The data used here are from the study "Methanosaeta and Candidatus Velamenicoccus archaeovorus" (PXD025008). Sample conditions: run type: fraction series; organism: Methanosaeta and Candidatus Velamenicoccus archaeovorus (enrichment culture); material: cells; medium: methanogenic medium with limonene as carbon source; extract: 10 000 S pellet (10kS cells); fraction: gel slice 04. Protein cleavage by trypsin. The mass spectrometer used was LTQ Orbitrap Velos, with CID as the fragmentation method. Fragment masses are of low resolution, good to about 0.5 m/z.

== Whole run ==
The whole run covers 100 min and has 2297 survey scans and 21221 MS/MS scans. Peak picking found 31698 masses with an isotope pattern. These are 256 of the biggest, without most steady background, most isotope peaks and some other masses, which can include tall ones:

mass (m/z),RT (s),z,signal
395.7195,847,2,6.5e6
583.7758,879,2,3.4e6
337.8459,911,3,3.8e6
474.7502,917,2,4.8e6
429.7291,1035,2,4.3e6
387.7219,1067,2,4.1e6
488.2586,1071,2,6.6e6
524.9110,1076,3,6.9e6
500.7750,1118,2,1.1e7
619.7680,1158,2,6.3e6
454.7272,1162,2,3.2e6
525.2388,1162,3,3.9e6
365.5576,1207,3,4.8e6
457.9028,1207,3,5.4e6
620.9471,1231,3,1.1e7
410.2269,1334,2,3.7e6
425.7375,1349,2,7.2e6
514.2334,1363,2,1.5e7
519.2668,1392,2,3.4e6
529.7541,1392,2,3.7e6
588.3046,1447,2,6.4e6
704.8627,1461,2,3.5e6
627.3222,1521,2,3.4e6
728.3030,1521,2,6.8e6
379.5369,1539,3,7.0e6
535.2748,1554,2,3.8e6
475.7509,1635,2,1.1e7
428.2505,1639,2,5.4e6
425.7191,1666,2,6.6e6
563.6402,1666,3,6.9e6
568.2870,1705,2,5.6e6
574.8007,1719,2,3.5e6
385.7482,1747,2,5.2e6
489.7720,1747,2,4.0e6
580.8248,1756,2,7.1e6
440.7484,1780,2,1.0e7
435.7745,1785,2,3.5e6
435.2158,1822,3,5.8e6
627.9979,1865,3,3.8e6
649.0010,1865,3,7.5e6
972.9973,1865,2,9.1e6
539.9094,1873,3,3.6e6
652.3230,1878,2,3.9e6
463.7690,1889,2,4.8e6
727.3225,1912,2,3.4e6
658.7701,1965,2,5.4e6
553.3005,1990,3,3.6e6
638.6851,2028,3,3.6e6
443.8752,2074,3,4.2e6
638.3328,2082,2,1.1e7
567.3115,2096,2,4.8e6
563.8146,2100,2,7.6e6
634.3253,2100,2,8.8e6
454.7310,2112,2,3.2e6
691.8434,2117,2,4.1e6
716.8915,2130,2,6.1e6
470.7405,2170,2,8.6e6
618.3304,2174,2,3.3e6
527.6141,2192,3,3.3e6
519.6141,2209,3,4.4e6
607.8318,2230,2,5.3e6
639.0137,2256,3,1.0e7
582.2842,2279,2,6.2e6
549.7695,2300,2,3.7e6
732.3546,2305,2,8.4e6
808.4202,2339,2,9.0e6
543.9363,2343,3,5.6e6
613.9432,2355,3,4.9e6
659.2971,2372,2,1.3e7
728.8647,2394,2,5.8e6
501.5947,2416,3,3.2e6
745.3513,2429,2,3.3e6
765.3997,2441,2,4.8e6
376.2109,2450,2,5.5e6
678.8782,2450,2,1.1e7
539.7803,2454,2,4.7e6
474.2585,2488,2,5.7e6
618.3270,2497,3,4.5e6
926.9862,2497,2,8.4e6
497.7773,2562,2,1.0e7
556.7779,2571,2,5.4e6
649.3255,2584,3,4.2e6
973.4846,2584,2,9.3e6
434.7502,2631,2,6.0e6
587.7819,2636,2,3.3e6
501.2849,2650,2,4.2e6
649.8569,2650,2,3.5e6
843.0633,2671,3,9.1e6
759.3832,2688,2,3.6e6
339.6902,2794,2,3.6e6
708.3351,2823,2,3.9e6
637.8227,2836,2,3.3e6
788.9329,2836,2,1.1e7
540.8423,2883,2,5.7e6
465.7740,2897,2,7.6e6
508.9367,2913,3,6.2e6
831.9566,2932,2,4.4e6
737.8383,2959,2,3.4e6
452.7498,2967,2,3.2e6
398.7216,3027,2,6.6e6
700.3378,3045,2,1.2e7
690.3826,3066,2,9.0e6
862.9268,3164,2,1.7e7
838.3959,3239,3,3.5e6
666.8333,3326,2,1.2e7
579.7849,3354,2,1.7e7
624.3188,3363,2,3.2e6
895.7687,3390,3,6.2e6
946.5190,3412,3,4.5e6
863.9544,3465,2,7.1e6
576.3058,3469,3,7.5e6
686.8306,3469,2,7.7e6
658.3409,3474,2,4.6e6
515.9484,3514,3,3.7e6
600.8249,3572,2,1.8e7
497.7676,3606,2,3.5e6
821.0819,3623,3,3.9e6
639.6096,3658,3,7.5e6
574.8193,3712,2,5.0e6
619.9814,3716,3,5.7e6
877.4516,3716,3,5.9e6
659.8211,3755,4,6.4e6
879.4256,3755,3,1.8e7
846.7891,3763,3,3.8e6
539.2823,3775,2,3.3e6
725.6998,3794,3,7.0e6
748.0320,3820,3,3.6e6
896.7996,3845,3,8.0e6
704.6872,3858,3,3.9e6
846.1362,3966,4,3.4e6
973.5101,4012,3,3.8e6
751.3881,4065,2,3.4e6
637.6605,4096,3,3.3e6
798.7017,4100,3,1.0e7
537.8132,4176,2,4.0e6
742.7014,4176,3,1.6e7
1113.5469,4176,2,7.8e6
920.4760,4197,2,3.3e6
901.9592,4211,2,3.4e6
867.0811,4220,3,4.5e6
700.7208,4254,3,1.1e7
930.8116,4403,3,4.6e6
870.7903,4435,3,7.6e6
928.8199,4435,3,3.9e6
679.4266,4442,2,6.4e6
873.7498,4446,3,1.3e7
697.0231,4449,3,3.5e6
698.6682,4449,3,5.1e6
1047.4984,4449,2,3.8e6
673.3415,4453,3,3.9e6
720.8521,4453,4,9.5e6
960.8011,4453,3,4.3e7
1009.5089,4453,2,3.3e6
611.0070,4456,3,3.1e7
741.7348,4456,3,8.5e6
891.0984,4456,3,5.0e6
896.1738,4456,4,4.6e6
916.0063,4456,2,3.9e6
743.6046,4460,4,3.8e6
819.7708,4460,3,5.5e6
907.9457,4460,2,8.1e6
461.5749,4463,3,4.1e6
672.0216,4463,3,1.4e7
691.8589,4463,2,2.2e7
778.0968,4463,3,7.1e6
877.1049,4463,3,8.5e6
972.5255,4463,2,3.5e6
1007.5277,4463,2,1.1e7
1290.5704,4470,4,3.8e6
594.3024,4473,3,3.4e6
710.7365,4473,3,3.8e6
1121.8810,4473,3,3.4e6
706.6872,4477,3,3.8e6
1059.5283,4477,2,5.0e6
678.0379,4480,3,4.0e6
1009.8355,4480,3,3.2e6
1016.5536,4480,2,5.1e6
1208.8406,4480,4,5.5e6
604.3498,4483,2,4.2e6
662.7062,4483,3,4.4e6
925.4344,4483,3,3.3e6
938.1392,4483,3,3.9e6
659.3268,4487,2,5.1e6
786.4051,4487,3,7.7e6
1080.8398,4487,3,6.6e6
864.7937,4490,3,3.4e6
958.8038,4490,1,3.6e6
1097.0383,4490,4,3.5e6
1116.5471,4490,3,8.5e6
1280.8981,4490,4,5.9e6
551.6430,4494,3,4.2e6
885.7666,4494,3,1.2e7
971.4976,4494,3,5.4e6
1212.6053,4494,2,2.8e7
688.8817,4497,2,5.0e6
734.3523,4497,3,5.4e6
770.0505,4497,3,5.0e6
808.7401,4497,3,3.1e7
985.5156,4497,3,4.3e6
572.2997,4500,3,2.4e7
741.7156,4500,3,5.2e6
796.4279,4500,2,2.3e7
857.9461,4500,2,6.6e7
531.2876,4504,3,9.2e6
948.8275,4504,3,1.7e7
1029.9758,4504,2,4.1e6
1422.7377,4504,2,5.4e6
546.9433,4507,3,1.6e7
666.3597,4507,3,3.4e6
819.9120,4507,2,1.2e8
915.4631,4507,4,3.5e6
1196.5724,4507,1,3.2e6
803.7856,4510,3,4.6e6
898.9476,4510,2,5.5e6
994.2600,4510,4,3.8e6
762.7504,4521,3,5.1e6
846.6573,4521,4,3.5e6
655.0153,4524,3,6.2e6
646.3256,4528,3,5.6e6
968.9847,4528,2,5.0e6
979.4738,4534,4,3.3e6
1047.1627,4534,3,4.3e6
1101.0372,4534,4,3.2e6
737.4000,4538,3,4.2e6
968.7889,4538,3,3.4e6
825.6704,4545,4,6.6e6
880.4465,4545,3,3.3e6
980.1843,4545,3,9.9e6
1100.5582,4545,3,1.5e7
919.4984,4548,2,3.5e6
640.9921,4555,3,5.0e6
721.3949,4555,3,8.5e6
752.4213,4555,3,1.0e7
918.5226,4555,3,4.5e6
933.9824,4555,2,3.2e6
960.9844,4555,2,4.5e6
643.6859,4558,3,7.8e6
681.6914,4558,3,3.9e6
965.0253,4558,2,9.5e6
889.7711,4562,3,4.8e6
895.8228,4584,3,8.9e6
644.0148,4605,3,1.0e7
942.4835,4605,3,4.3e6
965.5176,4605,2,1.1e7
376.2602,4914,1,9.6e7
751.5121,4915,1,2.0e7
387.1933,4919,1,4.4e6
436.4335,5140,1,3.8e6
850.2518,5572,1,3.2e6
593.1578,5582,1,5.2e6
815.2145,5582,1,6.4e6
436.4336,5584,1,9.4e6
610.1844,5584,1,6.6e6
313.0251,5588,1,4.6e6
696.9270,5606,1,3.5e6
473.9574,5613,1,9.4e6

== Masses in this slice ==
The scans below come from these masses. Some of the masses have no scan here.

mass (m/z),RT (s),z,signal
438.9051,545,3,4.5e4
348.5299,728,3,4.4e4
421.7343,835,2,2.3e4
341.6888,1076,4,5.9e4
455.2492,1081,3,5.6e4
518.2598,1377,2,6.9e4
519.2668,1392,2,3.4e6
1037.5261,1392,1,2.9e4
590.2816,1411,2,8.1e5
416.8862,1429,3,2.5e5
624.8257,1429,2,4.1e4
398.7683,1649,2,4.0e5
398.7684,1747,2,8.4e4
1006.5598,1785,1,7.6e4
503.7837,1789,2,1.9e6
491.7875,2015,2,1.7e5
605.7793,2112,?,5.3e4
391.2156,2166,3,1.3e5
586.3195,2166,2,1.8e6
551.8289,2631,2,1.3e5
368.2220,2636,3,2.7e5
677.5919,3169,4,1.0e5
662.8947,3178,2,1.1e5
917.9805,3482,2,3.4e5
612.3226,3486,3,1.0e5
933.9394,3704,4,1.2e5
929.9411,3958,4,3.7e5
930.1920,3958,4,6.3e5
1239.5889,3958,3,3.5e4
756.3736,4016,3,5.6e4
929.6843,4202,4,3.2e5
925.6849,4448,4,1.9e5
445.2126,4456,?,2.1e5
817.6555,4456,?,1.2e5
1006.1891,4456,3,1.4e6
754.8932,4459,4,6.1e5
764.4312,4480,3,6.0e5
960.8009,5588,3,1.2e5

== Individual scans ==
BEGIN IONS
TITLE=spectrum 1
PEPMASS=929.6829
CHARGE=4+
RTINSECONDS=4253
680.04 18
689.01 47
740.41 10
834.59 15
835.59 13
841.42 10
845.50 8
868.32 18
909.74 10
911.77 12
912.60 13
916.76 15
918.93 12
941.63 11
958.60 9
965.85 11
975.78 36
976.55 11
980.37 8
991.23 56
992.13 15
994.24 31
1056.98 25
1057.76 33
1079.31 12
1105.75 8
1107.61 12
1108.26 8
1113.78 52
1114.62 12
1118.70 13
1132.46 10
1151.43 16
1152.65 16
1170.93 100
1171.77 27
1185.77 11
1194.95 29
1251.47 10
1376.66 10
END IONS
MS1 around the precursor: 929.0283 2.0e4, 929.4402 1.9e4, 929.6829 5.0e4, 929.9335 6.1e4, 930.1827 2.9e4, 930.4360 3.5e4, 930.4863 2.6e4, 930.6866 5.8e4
Leading candidate: (-17.03)-QANVTLNYFHHAITNEIYLNPM(+15.99)TYQNSNYDK [probable, 90%]
Ion assignments: 689.01 (y11++); 740.41 (y6); 845.50 (b15-H2O++); 868.32 (y7); 918.93 (b16++); 975.78 (b17++); 1056.98 (b18++); 1113.78 (b19++); 1132.46 (y9); 1170.93 (b20++); 1376.66 (y11)

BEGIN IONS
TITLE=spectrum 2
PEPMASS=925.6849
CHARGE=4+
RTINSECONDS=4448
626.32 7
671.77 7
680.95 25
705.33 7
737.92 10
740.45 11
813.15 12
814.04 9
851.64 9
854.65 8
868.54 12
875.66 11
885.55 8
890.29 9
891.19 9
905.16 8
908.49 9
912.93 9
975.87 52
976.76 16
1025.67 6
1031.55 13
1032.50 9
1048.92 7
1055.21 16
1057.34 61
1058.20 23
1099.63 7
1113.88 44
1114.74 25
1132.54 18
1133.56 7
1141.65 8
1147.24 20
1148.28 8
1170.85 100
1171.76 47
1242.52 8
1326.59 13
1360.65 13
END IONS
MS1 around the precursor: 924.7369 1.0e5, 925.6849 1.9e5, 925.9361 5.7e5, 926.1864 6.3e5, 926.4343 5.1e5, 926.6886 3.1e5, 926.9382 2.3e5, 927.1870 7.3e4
Compared with scan 1, this peptide measures about 15.99 Da lighter. The peaks in common include scan 1's b17++, b18++, b19++, b20++, y6, y7 and y9. Shifted by that mass, divided by the ion's charge: that scan's y11 to 1360.65, y11++ to 680.95.
Leading candidate: (-17.03)-QANVTLNYFHHAITNEIYLNPMTYQNSNYDK [probable, 90%]
Ion assignments: 626.32 (y5); 680.95 (y11++); 705.33 (b18+++); 737.92 (y12++ or b13-H2O++); 740.45 (y6); 854.65 (b15++); 868.54 (y7); 975.87 (b17++); 1031.55 (y8); 1032.50 (y8 13C); 1057.34 (b18++); 1113.88 (b19++); 1132.54 (y9); 1133.56 (y9 13C); 1147.24 (b29+++); 1170.85 (b20++); 1360.65 (y11)

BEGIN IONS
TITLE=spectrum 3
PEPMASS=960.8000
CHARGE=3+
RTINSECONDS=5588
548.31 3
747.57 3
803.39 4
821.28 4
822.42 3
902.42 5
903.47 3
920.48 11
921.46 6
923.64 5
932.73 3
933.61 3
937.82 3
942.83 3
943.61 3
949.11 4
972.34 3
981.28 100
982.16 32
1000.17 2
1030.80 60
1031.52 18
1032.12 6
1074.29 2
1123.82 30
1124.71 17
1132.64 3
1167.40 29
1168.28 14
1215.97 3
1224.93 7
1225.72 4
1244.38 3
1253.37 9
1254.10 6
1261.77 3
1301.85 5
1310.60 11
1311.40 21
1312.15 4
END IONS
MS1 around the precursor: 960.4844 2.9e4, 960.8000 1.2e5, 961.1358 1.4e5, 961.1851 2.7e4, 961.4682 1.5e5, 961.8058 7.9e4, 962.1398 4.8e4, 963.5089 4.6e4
Leading candidate: not identified

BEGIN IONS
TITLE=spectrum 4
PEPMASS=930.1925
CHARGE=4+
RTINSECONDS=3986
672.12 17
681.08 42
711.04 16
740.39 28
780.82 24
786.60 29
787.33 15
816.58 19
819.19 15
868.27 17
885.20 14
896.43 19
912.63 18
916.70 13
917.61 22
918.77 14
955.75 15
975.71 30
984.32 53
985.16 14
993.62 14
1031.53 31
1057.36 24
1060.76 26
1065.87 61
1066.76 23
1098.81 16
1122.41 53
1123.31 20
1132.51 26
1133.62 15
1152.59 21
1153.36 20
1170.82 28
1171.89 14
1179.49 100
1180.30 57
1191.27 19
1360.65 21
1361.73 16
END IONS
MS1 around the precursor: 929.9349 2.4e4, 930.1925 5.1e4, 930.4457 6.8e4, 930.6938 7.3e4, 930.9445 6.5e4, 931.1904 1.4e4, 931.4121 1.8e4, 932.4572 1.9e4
Leading candidate: QANVTLNYFHHAITNEIYLNPMTYQNSNYDK with an M+1 precursor [uncertain, 55%]; or QAN(+0.98)VTLNYFHHAITNEIYLNPMTYQNSNYDK [outside chance, 10%]; or QANVTLNYFHHAITN(+0.98)EIYLNPMTYQNSNYDK [outside chance, 10%]; or QANVTLN(+0.98)YFHHAITNEIYLNPMTYQNSNYDK [outside chance, 10%]
The 1 Da shift has two readings: isotope or deamidation.
Ion assignments under the best match: 681.08 (y11++); 711.04 (b18+++); 740.39 (y6); 868.27 (y7); 896.43 (b23+++); 984.32 (b17++); 1031.53 (y8); 1065.87 (b18++); 1122.41 (b19++); 1132.51 (y9); 1133.62 (y9 13C); 1179.49 (b20++); 1360.65 (y11); 1361.73 (y11 13C)

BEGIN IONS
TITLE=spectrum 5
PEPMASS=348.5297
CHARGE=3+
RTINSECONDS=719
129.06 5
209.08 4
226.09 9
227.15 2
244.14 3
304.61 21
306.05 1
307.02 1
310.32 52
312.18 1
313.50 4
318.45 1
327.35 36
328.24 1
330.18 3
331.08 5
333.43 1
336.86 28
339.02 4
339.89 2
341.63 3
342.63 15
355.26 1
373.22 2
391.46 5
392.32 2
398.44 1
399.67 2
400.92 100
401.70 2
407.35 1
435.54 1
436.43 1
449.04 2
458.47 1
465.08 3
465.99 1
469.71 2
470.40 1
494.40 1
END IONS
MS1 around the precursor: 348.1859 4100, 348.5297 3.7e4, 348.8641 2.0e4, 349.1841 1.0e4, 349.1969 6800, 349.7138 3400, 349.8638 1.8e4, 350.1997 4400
Leading candidate: DKFPAGRPR [favoured, 75%]
Ion assignments: 226.09 (b2-H2O); 244.14 (b2); 310.32 (y8+++); 327.35 (y6++); 342.63 (p-H2O+++); 400.92 (y7++); 465.08 (y8++)

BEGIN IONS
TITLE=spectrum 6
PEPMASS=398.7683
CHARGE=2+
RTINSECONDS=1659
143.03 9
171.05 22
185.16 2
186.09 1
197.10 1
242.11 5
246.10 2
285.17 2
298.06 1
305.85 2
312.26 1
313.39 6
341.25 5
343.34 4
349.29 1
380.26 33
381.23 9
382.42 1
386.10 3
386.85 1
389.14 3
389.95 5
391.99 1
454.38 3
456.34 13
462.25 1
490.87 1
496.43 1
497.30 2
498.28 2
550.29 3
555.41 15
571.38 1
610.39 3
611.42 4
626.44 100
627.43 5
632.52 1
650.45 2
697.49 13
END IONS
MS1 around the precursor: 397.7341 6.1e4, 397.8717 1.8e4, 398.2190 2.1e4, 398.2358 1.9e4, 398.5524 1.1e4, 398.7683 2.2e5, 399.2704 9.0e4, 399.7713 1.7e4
Leading candidate: VAAVLPVK [secure, 99%]
Ion assignments: 143.03 (a2); 171.05 (b2); 242.11 (b3); 341.25 (b4); 343.34 (y3); 389.95 (p-H2O++); 454.38 (b5); 456.34 (y4); 555.41 (y5); 626.44 (y6); 627.43 (y6 13C); 650.45 (b7); 697.49 (y7)

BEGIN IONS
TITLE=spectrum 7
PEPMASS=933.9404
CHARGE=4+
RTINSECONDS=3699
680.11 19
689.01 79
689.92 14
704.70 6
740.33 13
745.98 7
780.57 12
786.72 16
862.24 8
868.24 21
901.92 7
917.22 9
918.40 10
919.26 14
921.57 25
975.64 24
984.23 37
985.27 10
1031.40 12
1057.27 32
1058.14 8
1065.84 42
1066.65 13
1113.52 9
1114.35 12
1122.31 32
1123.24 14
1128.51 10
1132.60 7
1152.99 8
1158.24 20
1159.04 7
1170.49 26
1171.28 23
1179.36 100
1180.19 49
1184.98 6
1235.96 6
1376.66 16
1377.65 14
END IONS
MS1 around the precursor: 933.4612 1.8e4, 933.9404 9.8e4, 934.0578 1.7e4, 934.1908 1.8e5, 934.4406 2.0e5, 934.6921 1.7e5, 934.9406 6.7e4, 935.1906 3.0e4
Relative to scan 1, the neutral mass is about 17.03 Da heavier. Shared peaks include scan 1's y6, y7, y9, y11 and y11++. Shifted by that mass, divided by the ion's charge: scan 1's b17++ to 984.23, b19++ to 1122.31, b20++ to 1179.36.
Leading candidate: QANVTLNYFHHAITNEIYLNPM(+15.99)TYQNSNYDK [probable, 90%]
Ion assignments: 689.01 (y11++); 740.33 (y6); 745.98 (y12++); 786.72 (b20+++); 868.24 (y7); 918.40 (b16-H2O++); 984.23 (b17++); 1031.40 (y8); 1065.84 (b18++ or b27+++); 1122.31 (b19++); 1132.60 (y9); 1158.24 (b29+++); 1179.36 (b20++); 1376.66 (y11); 1377.65 (y11 13C)

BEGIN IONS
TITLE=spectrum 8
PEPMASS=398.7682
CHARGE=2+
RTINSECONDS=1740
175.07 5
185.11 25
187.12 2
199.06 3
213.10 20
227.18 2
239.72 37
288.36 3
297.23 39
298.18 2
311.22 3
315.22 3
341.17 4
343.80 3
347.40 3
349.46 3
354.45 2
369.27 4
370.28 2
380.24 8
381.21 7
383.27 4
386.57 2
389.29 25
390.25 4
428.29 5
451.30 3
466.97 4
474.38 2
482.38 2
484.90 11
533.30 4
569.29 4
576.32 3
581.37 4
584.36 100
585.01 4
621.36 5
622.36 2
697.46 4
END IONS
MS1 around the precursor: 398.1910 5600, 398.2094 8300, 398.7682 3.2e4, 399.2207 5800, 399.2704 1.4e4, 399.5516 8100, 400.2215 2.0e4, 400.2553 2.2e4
Leading candidate: VIGVLAPK [probable, 95%]
Ion assignments: 185.11 (a2); 213.10 (b2); 227.18 (y2-NH3); 297.23 (y3-H2O); 315.22 (y3); 369.27 (b4); 428.29 (y4); 482.38 (b5); 584.36 (y6); 697.46 (y7)

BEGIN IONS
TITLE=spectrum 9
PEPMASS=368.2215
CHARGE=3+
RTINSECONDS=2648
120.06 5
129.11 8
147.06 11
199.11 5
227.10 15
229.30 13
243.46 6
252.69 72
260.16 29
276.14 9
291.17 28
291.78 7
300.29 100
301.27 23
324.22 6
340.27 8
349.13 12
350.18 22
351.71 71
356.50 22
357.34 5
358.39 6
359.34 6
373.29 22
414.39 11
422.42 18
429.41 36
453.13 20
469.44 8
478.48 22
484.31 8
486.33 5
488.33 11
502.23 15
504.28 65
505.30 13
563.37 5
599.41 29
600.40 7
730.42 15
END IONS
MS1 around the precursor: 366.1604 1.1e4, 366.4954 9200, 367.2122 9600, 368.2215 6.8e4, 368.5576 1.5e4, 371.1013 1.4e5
Leading candidate: FKIDPEIIK [secure, 99%]
Ion assignments: 129.11 (y1-H2O); 147.06 (y1); 252.69 (b4++); 260.16 (y2); 276.14 (b2); 291.17 (y5-H2O++); 300.29 (y5++); 373.29 (y3); 414.39 (y7++); 422.42 (b7++); 469.44 (y8-H2O++); 478.48 (y8++); 484.31 (y4-H2O); 486.33 (b4-H2O); 502.23 (y4); 504.28 (b4); 505.30 (b4 13C); 599.41 (y5); 600.40 (y5 13C); 730.42 (b6)

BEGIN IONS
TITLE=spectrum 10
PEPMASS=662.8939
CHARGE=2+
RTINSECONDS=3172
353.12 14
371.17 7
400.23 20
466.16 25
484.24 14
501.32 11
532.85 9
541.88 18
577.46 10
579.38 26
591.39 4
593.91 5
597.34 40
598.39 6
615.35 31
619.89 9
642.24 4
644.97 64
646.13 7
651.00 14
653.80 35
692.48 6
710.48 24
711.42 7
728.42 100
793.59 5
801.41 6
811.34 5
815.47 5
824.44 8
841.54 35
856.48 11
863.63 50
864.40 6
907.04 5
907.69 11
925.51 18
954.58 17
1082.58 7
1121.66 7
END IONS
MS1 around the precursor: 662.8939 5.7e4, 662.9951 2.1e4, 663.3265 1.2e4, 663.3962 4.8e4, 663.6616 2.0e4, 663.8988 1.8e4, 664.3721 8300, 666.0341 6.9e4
Leading candidate: EIQLIINTPVGK [secure, 99%]
Ion assignments: 353.12 (b3-H2O); 371.17 (b3); 400.23 (y4); 466.16 (b4-H2O); 484.24 (b4); 501.32 (y5); 532.85 (y10-H2O++); 541.88 (y10++); 579.38 (b5-H2O); 597.34 (b5); 615.35 (y6); 653.80 (p-H2O++); 692.48 (b6-H2O); 710.48 (b6); 728.42 (y7); 824.44 (b7); 841.54 (y8); 925.51 (b8); 954.58 (y9); 1082.58 (y10); 1121.66 (b10)

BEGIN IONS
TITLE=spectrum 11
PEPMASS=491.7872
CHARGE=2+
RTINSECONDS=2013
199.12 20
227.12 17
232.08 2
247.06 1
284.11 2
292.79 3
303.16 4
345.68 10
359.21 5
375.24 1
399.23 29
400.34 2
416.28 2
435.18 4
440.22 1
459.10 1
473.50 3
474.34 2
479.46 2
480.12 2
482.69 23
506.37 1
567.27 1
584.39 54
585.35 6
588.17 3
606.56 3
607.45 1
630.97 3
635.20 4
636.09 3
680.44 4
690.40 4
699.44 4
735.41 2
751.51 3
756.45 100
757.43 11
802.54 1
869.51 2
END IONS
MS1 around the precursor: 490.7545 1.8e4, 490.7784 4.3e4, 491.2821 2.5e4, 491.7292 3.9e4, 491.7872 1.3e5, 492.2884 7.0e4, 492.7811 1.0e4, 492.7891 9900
Leading candidate: LIGDPALAGR [secure, 99%]
Ion assignments: 199.12 (a2); 227.12 (b2); 292.79 (y6++); 303.16 (y3); 399.23 (b4); 400.34 (b4 13C); 416.28 (y4); 482.69 (p-H2O++); 584.39 (y6); 585.35 (y6 13C); 680.44 (b7); 699.44 (y7); 751.51 (b8); 756.45 (y8); 757.43 (y8 13C)

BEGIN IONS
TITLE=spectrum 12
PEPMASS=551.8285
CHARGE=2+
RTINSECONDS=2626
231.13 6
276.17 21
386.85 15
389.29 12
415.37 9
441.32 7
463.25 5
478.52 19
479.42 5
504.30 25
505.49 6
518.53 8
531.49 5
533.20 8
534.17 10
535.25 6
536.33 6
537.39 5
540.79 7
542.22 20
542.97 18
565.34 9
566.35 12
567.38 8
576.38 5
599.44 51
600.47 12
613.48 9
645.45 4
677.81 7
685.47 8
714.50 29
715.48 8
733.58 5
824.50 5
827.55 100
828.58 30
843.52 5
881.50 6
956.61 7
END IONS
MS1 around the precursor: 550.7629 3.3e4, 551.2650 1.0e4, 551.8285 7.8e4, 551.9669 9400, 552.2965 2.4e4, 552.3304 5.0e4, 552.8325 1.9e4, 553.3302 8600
The same neutral mass as scan 9, at another charge and at about the same time. Shared peaks include scan 9's b2, b4, y5 and y8++.
Leading candidate: FKIDPEIIK [secure, 99%]
Ion assignments: 276.17 (b2); 389.29 (b3); 478.52 (y8++); 504.30 (b4); 505.49 (b4 13C); 599.44 (y5); 600.47 (y5 13C); 714.50 (y6); 715.48 (y6 13C); 827.55 (y7); 828.58 (y7 13C); 843.52 (b7); 956.61 (b8)

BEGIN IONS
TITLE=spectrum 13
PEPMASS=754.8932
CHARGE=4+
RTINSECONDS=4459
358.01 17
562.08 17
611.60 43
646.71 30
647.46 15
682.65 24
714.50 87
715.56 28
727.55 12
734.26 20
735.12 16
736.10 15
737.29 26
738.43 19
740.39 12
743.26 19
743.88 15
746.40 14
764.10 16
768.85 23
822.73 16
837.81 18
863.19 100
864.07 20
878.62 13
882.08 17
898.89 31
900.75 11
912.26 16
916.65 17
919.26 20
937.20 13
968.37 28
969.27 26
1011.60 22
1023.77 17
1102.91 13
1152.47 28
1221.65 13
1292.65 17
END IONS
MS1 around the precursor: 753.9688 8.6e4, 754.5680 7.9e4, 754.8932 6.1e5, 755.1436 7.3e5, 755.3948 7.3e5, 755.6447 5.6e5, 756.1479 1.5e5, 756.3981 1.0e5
Leading candidate: AFVFGKEDLDVAPIDITEDQVPLEISR [probable, 90%]
Ion assignments: 562.08 (b10++); 611.60 (b11++); 646.71 (b12++); 714.50 (y6); 715.56 (y6 13C); 863.19 (y15++); 898.89 (y16++); 900.75 (y24+++); 916.65 (b17++); 1102.91 (b20++); 1152.47 (b21++); 1221.65 (b11); 1292.65 (b12)

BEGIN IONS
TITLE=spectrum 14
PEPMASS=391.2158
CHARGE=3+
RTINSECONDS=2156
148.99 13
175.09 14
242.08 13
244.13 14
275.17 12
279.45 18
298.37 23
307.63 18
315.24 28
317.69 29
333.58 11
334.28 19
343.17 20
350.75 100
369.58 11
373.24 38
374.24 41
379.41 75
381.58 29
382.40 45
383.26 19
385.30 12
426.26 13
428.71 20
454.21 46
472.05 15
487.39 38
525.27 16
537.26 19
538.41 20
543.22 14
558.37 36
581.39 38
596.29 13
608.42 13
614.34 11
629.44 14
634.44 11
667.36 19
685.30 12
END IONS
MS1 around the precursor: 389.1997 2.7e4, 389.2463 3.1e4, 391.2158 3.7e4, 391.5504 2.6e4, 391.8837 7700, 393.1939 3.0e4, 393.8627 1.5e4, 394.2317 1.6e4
Leading candidate: EGEGVAAAVLQK [secure, 98%]
Ion assignments: 275.17 (y2); 307.63 (b7++); 315.24 (y6++); 334.28 (b8-H2O++); 343.17 (b8++); 350.75 (y7++); 373.24 (b4); 385.30 (p-H2O+++); 428.71 (y9++); 454.21 (b5-H2O); 487.39 (y4); 525.27 (b6-H2O); 543.22 (b6); 558.37 (y5); 596.29 (b7-H2O); 614.34 (b7); 629.44 (y6); 667.36 (b8-H2O); 685.30 (b8)

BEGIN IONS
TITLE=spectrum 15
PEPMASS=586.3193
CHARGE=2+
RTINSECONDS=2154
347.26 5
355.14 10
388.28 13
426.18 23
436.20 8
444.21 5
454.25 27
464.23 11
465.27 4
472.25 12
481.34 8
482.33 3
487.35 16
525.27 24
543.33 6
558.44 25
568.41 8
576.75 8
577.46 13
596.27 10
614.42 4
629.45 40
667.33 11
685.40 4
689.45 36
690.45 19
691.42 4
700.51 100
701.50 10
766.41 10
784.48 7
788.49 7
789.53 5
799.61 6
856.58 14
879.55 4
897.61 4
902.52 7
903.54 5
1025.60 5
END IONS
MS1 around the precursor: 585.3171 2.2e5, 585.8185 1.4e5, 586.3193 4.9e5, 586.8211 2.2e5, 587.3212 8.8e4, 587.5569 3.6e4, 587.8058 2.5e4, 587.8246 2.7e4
The same neutral mass as scan 14, in a different charge state and at about the same time. The peaks in common include that scan's b6, b7, b8, y4, y5 and y6.
Leading candidate: EGEGVAAAVLQK [secure, 99%]
Ion assignments: 355.14 (b4-H2O); 388.28 (y3); 444.21 (a5); 454.25 (b5-H2O); 472.25 (b5); 487.35 (y4); 525.27 (b6-H2O); 543.33 (b6); 558.44 (y5); 577.46 (p-H2O++); 596.27 (b7-H2O); 614.42 (b7); 629.45 (y6); 667.33 (b8-H2O); 685.40 (b8); 700.51 (y7); 701.50 (y7 13C); 766.41 (b9-H2O); 784.48 (b9); 799.61 (y8); 856.58 (y9); 879.55 (b10-H2O); 897.61 (b10)

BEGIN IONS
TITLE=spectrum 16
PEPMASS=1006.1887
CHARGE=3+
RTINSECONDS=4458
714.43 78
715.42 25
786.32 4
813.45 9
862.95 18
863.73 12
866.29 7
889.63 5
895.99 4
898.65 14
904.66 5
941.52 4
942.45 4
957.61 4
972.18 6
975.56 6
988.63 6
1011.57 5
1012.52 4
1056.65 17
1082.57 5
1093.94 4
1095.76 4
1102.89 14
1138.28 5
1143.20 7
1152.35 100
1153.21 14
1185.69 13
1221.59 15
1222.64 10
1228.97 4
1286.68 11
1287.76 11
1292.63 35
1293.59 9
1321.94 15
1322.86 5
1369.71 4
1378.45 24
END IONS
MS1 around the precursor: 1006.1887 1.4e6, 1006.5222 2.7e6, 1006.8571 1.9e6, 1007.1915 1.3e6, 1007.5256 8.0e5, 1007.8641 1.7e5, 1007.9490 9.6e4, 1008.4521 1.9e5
Same neutral mass as scan 13, in a different charge state and at about the same time. Shared peaks include that scan's b11, b12, b20++, b21++, y6, y15++ and y16++.
Leading candidate: AFVFGKEDLDVAPIDITEDQVPLEISR [probable, 90%]
Ion assignments: 714.43 (y6); 715.42 (y6 13C); 813.45 (y7); 862.95 (y15++); 889.63 (y16-H2O++); 898.65 (y16++); 941.52 (y8); 972.18 (b18-H2O++); 1056.65 (y9); 1102.89 (b20++); 1143.20 (b21-H2O++); 1152.35 (b21++); 1185.69 (y10); 1221.59 (b11); 1222.64 (b11 13C); 1286.68 (y11); 1287.76 (y11 13C); 1292.63 (b12); 1293.59 (b12 13C); 1321.94 (b24++); 1378.45 (b25++)

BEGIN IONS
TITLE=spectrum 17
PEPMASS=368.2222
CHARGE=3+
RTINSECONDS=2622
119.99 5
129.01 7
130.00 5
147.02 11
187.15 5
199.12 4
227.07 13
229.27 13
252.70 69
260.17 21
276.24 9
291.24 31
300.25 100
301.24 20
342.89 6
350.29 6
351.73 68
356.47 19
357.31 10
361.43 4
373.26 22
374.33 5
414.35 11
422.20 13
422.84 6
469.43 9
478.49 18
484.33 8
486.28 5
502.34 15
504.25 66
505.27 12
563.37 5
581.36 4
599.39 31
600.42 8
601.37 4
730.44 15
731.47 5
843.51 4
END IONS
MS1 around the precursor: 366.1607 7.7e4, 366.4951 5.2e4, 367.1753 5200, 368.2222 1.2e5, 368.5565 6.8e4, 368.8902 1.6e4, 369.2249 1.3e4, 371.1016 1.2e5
Same precursor as scan 9 and at about the same time. The peaks in common include that scan's y1, y2, y3, y4, y5, y5++, y7++ and y8++.
Leading candidate: FKIDPEIIK [secure, 99%]
Ion assignments: 129.01 (y1-H2O); 147.02 (y1); 187.15 (y3++); 252.70 (b4++); 260.17 (y2); 276.24 (b2); 291.24 (y5-H2O++); 300.25 (y5++); 373.26 (y3); 374.33 (y3 13C); 414.35 (y7++); 422.20 (b7++); 469.43 (y8-H2O++); 478.49 (y8++); 484.33 (y4-H2O); 486.28 (b4-H2O); 502.34 (y4); 504.25 (b4); 505.27 (b4 13C); 581.36 (y5-H2O); 599.39 (y5); 600.42 (y5 13C); 601.37 (b5); 730.44 (b6); 731.47 (b6 13C); 843.51 (b7)

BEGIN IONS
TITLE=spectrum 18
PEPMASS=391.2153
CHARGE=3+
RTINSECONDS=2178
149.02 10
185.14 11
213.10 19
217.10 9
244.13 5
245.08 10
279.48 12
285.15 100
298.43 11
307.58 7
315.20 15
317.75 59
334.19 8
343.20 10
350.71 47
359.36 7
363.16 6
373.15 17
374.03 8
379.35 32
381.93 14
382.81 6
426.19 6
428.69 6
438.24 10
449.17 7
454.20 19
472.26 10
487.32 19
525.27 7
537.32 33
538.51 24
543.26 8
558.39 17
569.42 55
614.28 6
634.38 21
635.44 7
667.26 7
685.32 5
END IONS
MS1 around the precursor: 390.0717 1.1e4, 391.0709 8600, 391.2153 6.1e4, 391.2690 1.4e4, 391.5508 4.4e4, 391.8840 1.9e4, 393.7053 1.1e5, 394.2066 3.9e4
The same neutral mass as scan 15, at another charge and at about the same time. Shared peaks include that scan's b5, b6, b7, b8, y4 and y5.
Leading candidate: EGEGVAAAVLQK [secure, 99%]
Ion assignments: 244.13 (y4++); 307.58 (b7++); 315.20 (y6++); 334.19 (b8-H2O++); 343.20 (b8++); 350.71 (y7++); 373.15 (b4); 428.69 (y9++); 449.17 (b10++); 454.20 (b5-H2O); 472.26 (b5); 487.32 (y4); 525.27 (b6-H2O); 543.26 (b6); 558.39 (y5); 614.28 (b7); 667.26 (b8-H2O); 685.32 (b8)

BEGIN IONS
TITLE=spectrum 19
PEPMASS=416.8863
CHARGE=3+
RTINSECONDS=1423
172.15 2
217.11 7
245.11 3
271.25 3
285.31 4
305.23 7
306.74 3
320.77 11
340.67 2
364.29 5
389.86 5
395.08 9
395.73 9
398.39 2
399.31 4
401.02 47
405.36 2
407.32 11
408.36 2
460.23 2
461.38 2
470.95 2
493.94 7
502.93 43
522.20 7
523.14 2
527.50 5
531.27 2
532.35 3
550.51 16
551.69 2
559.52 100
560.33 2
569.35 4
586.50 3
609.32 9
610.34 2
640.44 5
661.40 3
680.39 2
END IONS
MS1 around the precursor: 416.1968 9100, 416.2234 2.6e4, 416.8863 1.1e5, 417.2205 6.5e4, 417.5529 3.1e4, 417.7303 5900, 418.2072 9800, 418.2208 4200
Leading candidate: VANLLESDYPK [probable, 90%]
Ion assignments: 285.31 (b3); 305.23 (y5++); 320.77 (b6++); 364.29 (b7++); 398.39 (b4); 407.32 (y3); 408.36 (y3 13C); 609.32 (y5); 610.34 (y5 13C); 640.44 (b6)

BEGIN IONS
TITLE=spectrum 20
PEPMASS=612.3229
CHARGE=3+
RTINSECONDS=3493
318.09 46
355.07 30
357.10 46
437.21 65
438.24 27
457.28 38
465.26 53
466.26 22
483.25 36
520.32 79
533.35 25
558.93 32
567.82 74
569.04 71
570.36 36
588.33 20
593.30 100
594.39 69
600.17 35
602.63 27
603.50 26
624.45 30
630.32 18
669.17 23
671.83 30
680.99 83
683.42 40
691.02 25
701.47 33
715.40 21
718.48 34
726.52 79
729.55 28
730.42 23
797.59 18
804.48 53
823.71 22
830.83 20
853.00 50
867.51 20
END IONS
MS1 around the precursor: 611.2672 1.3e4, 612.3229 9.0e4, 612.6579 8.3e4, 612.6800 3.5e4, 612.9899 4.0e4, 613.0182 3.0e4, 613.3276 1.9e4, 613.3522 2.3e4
Leading candidate: EFVVILGETEGQSSAIR [probable, 90%]
Ion assignments: 533.35 (y5); 567.82 (y11++); 588.33 (b5); 624.45 (y12++); 671.83 (y13-H2O++); 680.99 (y13++); 701.47 (b6); 718.48 (y7); 830.83 (b16++)

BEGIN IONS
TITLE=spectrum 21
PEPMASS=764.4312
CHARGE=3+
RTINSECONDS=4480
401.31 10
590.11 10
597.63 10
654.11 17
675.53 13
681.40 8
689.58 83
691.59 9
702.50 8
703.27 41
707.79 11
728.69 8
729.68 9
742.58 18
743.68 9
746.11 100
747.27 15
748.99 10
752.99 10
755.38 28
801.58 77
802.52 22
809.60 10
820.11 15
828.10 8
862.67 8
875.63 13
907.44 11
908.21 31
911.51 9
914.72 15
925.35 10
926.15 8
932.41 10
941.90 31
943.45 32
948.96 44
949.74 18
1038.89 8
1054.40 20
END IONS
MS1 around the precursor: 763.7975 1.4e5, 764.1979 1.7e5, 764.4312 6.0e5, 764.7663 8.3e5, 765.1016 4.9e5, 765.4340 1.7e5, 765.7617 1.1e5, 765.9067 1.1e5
Leading candidate: AIPLEAFHGVENVIPILAPYK [probable, 90%]
Ion assignments: 401.31 (y7++); 689.58 (b13++); 703.27 (y19+++); 742.58 (b7); 743.68 (b7 13C); 746.11 (b14++); 801.58 (y7); 802.52 (y7 13C); 862.67 (b8-NH3); 914.72 (y8); 943.45 (b18++); 948.96 (y17++); 1054.40 (y19++)

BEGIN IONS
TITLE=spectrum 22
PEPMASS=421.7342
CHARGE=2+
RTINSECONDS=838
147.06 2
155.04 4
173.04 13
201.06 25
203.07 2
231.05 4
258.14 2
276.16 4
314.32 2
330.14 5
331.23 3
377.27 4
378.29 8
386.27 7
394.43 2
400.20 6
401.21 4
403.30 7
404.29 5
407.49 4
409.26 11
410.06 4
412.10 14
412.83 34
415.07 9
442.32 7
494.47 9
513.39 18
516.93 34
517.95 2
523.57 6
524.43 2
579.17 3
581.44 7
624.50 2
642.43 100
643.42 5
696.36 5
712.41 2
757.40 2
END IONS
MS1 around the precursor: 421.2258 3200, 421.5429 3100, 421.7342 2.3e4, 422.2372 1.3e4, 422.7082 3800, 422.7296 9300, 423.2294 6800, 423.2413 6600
Leading candidate: AEEAPVVK [secure, 99%]
Ion assignments: 147.06 (y1); 173.04 (a2); 201.06 (b2); 330.14 (b3); 386.27 (y7++); 401.21 (b4); 412.83 (p-H2O++); 442.32 (y4); 513.39 (y5); 624.50 (y6-H2O); 642.43 (y6); 643.42 (y6 13C); 696.36 (b7)

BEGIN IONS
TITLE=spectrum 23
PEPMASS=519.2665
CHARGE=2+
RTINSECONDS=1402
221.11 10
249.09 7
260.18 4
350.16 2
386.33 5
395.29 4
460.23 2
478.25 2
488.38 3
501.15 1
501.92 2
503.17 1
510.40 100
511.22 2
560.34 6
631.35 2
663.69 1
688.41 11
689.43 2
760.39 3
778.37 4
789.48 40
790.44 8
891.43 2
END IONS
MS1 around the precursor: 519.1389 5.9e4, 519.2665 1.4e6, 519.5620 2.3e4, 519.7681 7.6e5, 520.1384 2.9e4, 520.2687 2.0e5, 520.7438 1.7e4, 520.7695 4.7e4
Leading candidate: TFTGAGQDLK [secure, 99%]
Ion assignments: 221.11 (a2); 249.09 (b2); 260.18 (y2); 350.16 (b3); 386.33 (y8-H2O++); 395.29 (y8++); 460.23 (b5-H2O); 478.25 (b5); 510.40 (p-H2O++); 560.34 (y5); 631.35 (y6); 688.41 (y7); 689.43 (y7 13C); 760.39 (b8-H2O); 778.37 (b8); 789.48 (y8); 790.44 (y8 13C); 891.43 (b9)

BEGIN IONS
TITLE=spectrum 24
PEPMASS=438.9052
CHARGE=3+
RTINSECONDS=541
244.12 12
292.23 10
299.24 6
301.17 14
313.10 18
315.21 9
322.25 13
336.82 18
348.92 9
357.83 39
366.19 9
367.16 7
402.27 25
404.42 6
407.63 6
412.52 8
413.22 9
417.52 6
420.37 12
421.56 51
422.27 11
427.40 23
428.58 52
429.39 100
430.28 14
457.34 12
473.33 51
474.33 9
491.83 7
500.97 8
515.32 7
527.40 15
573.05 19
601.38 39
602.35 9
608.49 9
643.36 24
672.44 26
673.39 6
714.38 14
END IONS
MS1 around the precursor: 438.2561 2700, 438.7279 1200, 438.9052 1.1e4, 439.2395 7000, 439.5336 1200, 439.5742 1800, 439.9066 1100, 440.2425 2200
Leading candidate: KVAESQAQASAPK [secure, 99%]
Ion assignments: 244.12 (y2); 299.24 (b3); 301.17 (y6++); 315.21 (y3); 322.25 (b6++); 336.82 (y7++); 348.92 (b7-H2O++); 357.83 (b7++); 402.27 (y4); 421.56 (b8++); 457.34 (b9++); 473.33 (y5); 474.33 (y5 13C); 491.83 (b10-H2O++); 500.97 (b10++); 515.32 (b5); 527.40 (b11-H2O++); 601.38 (y6); 602.35 (y6 13C); 643.36 (b6); 672.44 (y7); 673.39 (y7 13C); 714.38 (b7)

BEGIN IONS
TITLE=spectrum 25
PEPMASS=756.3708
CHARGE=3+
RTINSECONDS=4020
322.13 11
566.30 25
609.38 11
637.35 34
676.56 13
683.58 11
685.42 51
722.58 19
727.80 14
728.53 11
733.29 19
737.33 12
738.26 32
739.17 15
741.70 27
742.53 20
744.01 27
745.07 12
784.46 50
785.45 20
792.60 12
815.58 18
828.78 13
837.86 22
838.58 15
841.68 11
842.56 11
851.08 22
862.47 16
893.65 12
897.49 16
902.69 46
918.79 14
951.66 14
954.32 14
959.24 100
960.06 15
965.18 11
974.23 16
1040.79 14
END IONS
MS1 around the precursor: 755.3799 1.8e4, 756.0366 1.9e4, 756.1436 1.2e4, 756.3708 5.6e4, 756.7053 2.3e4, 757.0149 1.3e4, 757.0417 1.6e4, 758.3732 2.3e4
Leading candidate: WYLESINHNPDIFAVEYR with an M+1 precursor [secure, 99%]
Ion assignments: 322.13 (a2); 566.30 (y4); 637.35 (y5); 676.56 (b11-H2O++); 685.42 (b11++); 738.26 (y12++); 784.46 (y6); 785.45 (y6 13C); 815.58 (b13++); 837.86 (y14++); 851.08 (b14++); 897.49 (y7); 902.69 (y15++); 959.24 (y16++); 965.18 (b16++); 1040.79 (y17++)

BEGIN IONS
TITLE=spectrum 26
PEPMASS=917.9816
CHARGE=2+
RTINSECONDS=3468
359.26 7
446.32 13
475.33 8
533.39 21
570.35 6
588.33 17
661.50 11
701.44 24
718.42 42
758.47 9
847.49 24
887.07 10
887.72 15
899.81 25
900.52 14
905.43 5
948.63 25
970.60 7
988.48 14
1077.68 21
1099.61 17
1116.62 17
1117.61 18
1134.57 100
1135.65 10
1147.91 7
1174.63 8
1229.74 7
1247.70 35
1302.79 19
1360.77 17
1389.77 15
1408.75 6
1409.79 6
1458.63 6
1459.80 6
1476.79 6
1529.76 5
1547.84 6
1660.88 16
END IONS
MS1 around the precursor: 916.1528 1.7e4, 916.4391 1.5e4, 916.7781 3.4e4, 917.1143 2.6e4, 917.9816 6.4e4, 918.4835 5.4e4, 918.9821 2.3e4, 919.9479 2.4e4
Same neutral mass as scan 20, in a different charge state and at about the same time. The peaks in common include scan 20's b5, b6, y5 and y7.
Leading candidate: EFVVILGETEGQSSAIR [secure, 99%]
Ion assignments: 359.26 (y3); 446.32 (y4); 475.33 (b4); 533.39 (y5); 570.35 (b5-H2O); 588.33 (b5); 661.50 (y6); 701.44 (b6); 718.42 (y7); 758.47 (b7); 847.49 (y8); 887.72 (b8); 948.63 (y9); 970.60 (b9-H2O); 988.48 (b9); 1077.68 (y10); 1099.61 (b10-H2O); 1116.62 (y11-H2O); 1117.61 (b10); 1134.57 (y11); 1135.65 (y11 13C); 1174.63 (b11); 1229.74 (y12-H2O); 1247.70 (y12); 1302.79 (b12); 1360.77 (y13); 1389.77 (b13); 1458.63 (b14-H2O); 1476.79 (b14); 1529.76 (b15-H2O); 1547.84 (b15); 1660.88 (b16)

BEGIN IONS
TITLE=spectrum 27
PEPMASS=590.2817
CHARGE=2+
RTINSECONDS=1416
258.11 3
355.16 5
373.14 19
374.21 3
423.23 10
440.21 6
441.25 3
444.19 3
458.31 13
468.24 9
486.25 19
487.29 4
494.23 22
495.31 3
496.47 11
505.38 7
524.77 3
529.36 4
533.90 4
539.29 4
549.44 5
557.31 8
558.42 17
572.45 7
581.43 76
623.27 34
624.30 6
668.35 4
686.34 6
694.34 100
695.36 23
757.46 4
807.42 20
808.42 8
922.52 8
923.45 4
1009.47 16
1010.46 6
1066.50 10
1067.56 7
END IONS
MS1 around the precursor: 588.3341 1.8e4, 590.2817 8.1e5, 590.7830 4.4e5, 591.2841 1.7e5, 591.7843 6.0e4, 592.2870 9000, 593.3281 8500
Leading candidate: IGSDIAEAM(+15.99)EK [secure, 99%]
Ion assignments: 355.16 (b4-H2O); 373.14 (b4); 374.21 (b4 13C); 423.23 (y3); 458.31 (a5); 468.24 (b5-H2O); 486.25 (b5); 487.29 (b5 13C); 494.23 (y4); 495.31 (y4 13C); 496.47 (y9-H2O++); 505.38 (y9++); 524.77 (y10-H2O++); 529.36 (a6); 533.90 (y10++); 539.29 (b6-H2O); 557.31 (b6); 581.43 (p-H2O++); 623.27 (y5); 624.30 (y5 13C); 668.35 (b7-H2O); 686.34 (b7); 694.34 (y6); 695.36 (y6 13C); 757.46 (b8); 807.42 (y7); 808.42 (y7 13C); 922.52 (y8); 923.45 (y8 13C); 1009.47 (y9); 1010.46 (y9 13C); 1066.50 (y10); 1067.56 (y10 13C)

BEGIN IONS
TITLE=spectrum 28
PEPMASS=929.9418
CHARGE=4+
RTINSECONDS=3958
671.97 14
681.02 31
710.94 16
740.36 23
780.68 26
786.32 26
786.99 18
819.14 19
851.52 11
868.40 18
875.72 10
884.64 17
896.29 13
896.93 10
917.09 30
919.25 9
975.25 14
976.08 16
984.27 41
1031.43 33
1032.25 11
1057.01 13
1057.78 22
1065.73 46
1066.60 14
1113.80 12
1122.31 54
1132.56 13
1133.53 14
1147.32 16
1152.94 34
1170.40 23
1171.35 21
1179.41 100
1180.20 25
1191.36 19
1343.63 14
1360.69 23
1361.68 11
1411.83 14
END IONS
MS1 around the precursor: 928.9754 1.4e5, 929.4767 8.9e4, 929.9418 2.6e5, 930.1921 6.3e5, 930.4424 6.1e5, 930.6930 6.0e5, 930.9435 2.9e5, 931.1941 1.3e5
Relative to scan 7, this peptide measures about 15.99 Da lighter. Recurring here: scan 7's b17++, b19++, b20++, y6, y7, y8 and y9. Moved by the same mass, divided by the ion's charge: that scan's b29+++ to 1152.94, y11 to 1360.69, y11++ to 681.02.
Leading candidate: QANVTLNYFHHAITNEIYLNPMTYQNSNYDK [probable, 90%]
Ion assignments: 681.02 (y11++); 710.94 (b18+++); 740.36 (y6); 868.40 (y7); 896.29 (b23+++); 975.25 (b17-H2O++); 984.27 (b17++); 1031.43 (y8); 1032.25 (y8 13C); 1065.73 (b18++); 1122.31 (b19++); 1132.56 (y9); 1152.94 (b29+++); 1179.41 (b20++); 1343.63 (b23++ or y11-NH3); 1360.69 (y11); 1361.68 (y11 13C)

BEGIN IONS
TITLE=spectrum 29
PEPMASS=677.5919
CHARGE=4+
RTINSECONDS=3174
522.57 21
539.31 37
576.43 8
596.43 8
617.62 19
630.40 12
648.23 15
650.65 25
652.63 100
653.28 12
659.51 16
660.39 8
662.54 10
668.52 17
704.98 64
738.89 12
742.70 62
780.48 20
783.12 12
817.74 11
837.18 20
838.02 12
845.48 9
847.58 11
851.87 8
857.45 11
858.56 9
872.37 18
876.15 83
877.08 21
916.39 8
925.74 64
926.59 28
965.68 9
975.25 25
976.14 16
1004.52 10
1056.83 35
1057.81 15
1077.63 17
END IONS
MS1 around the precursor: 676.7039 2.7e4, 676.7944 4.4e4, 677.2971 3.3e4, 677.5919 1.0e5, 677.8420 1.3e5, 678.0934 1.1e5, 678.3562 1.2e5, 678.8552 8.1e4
Leading candidate: TPGNLIYVVGETRPELGGSHYYER [secure, 99%]
Ion assignments: 522.57 (y13+++); 596.43 (b6); 617.62 (y16+++); 630.40 (y4); 650.65 (y17+++); 704.98 (y18+++); 742.70 (y19+++); 783.12 (y13++); 847.58 (y14++); 876.15 (y15++); 925.74 (y16++); 975.25 (y17++); 1056.83 (y18++)

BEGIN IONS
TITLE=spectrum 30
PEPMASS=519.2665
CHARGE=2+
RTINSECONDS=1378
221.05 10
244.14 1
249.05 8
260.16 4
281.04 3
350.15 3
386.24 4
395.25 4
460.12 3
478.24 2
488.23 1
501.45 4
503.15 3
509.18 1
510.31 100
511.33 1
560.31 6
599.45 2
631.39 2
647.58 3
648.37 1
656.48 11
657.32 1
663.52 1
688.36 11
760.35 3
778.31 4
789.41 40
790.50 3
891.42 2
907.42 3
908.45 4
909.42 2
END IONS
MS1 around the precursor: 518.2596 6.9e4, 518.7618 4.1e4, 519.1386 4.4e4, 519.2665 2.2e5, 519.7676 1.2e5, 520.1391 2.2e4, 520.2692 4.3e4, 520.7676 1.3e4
Same precursor as scan 23 and at about the same time. Shared peaks include that scan's b8, b9, y2, y5, y6, y7, y8 and y8++.
Leading candidate: TFTGAGQDLK [secure, 99%]
Ion assignments: 221.05 (a2); 249.05 (b2); 260.16 (y2); 350.15 (b3); 386.24 (y8-H2O++); 395.25 (y8++); 478.24 (b5); 503.15 (y4); 510.31 (p-H2O++); 560.31 (y5); 631.39 (y6); 688.36 (y7); 760.35 (b8-H2O); 778.31 (b8); 789.41 (y8); 790.50 (y8 13C); 891.42 (b9)

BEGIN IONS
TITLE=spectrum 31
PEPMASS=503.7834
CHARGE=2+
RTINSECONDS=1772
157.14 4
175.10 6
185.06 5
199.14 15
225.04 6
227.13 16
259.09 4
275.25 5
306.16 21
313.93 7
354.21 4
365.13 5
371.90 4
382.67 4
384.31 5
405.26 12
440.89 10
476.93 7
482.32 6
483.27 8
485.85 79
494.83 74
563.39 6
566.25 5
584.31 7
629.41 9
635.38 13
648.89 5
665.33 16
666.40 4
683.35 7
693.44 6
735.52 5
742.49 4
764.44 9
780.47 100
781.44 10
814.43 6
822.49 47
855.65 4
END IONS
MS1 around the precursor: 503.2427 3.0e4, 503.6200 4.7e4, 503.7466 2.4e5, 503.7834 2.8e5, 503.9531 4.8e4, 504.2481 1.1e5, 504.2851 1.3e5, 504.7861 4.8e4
Leading candidate: LISSVAASMK [probable, 90%]
Ion assignments: 199.14 (a2); 227.13 (b2); 365.13 (y3); 482.32 (b5-H2O); 494.83 (p-H2O++); 693.44 (y7); 780.47 (y8); 781.44 (y8 13C)

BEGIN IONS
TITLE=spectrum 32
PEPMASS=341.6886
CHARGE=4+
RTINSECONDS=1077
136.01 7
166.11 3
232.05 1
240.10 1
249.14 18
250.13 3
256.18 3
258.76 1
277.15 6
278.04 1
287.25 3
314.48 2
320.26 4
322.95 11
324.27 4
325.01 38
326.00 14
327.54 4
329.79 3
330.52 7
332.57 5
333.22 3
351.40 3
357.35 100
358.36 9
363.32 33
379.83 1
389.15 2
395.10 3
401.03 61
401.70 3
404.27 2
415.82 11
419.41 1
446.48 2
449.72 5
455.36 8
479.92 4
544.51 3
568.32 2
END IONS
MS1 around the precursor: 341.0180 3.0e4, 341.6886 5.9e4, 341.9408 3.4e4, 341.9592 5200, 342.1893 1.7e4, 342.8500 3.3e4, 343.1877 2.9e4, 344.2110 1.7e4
Leading candidate: YIEKDAALERR [secure, 99%]
Ion assignments: 249.14 (a2); 277.15 (b2); 322.95 (y5++); 325.01 (b5++); 363.32 (y9+++); 401.03 (y10+++); 415.82 (y7++); 479.92 (y8++); 544.51 (y9++)

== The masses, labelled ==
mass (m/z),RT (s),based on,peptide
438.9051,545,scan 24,KVAESQAQASAPK
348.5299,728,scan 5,DKFPAGRPR (uncertain)
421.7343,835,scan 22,AEEAPVVK
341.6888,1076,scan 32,YIEKDAALERR
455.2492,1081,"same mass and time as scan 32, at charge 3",YIEKDAALERR
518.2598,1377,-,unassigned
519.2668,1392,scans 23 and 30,TFTGAGQDLK
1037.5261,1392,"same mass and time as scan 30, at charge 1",TFTGAGQDLK
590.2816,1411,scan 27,IGSDIAEAM(+15.99)EK
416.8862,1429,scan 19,VANLLESDYPK
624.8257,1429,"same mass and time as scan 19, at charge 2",VANLLESDYPK
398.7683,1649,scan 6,VAAVLPVK
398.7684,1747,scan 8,VIGVLAPK
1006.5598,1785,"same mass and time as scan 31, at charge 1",LISSVAASMK
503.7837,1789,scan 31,LISSVAASMK
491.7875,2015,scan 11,LIGDPALAGR
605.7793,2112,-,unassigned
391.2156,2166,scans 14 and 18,EGEGVAAAVLQK
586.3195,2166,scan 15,EGEGVAAAVLQK
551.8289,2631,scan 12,FKIDPEIIK
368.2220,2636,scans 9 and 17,FKIDPEIIK
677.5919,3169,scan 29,TPGNLIYVVGETRPELGGSHYYER
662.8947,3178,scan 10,EIQLIINTPVGK
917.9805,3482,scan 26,EFVVILGETEGQSSAIR
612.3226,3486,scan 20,EFVVILGETEGQSSAIR
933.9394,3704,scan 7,QANVTLNYFHHAITNEIYLNPM(+15.99)TYQNSNYDK
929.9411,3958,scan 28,QANVTLNYFHHAITNEIYLNPMTYQNSNYDK
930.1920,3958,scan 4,QANVTLNYFHHAITNEIYLNPMTYQNSNYDK with an M+1 precursor (uncertain)
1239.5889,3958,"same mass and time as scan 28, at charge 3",QANVTLNYFHHAITNEIYLNPMTYQNSNYDK
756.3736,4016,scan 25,WYLESINHNPDIFAVEYR with an M+1 precursor
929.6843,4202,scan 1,(-17.03)-QANVTLNYFHHAITNEIYLNPM(+15.99)TYQNSNYDK
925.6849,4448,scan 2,(-17.03)-QANVTLNYFHHAITNEIYLNPMTYQNSNYDK
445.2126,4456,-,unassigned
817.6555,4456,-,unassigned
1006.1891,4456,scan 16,AFVFGKEDLDVAPIDITEDQVPLEISR
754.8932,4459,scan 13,AFVFGKEDLDVAPIDITEDQVPLEISR
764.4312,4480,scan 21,AIPLEAFHGVENVIPILAPYK
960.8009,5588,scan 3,unassigned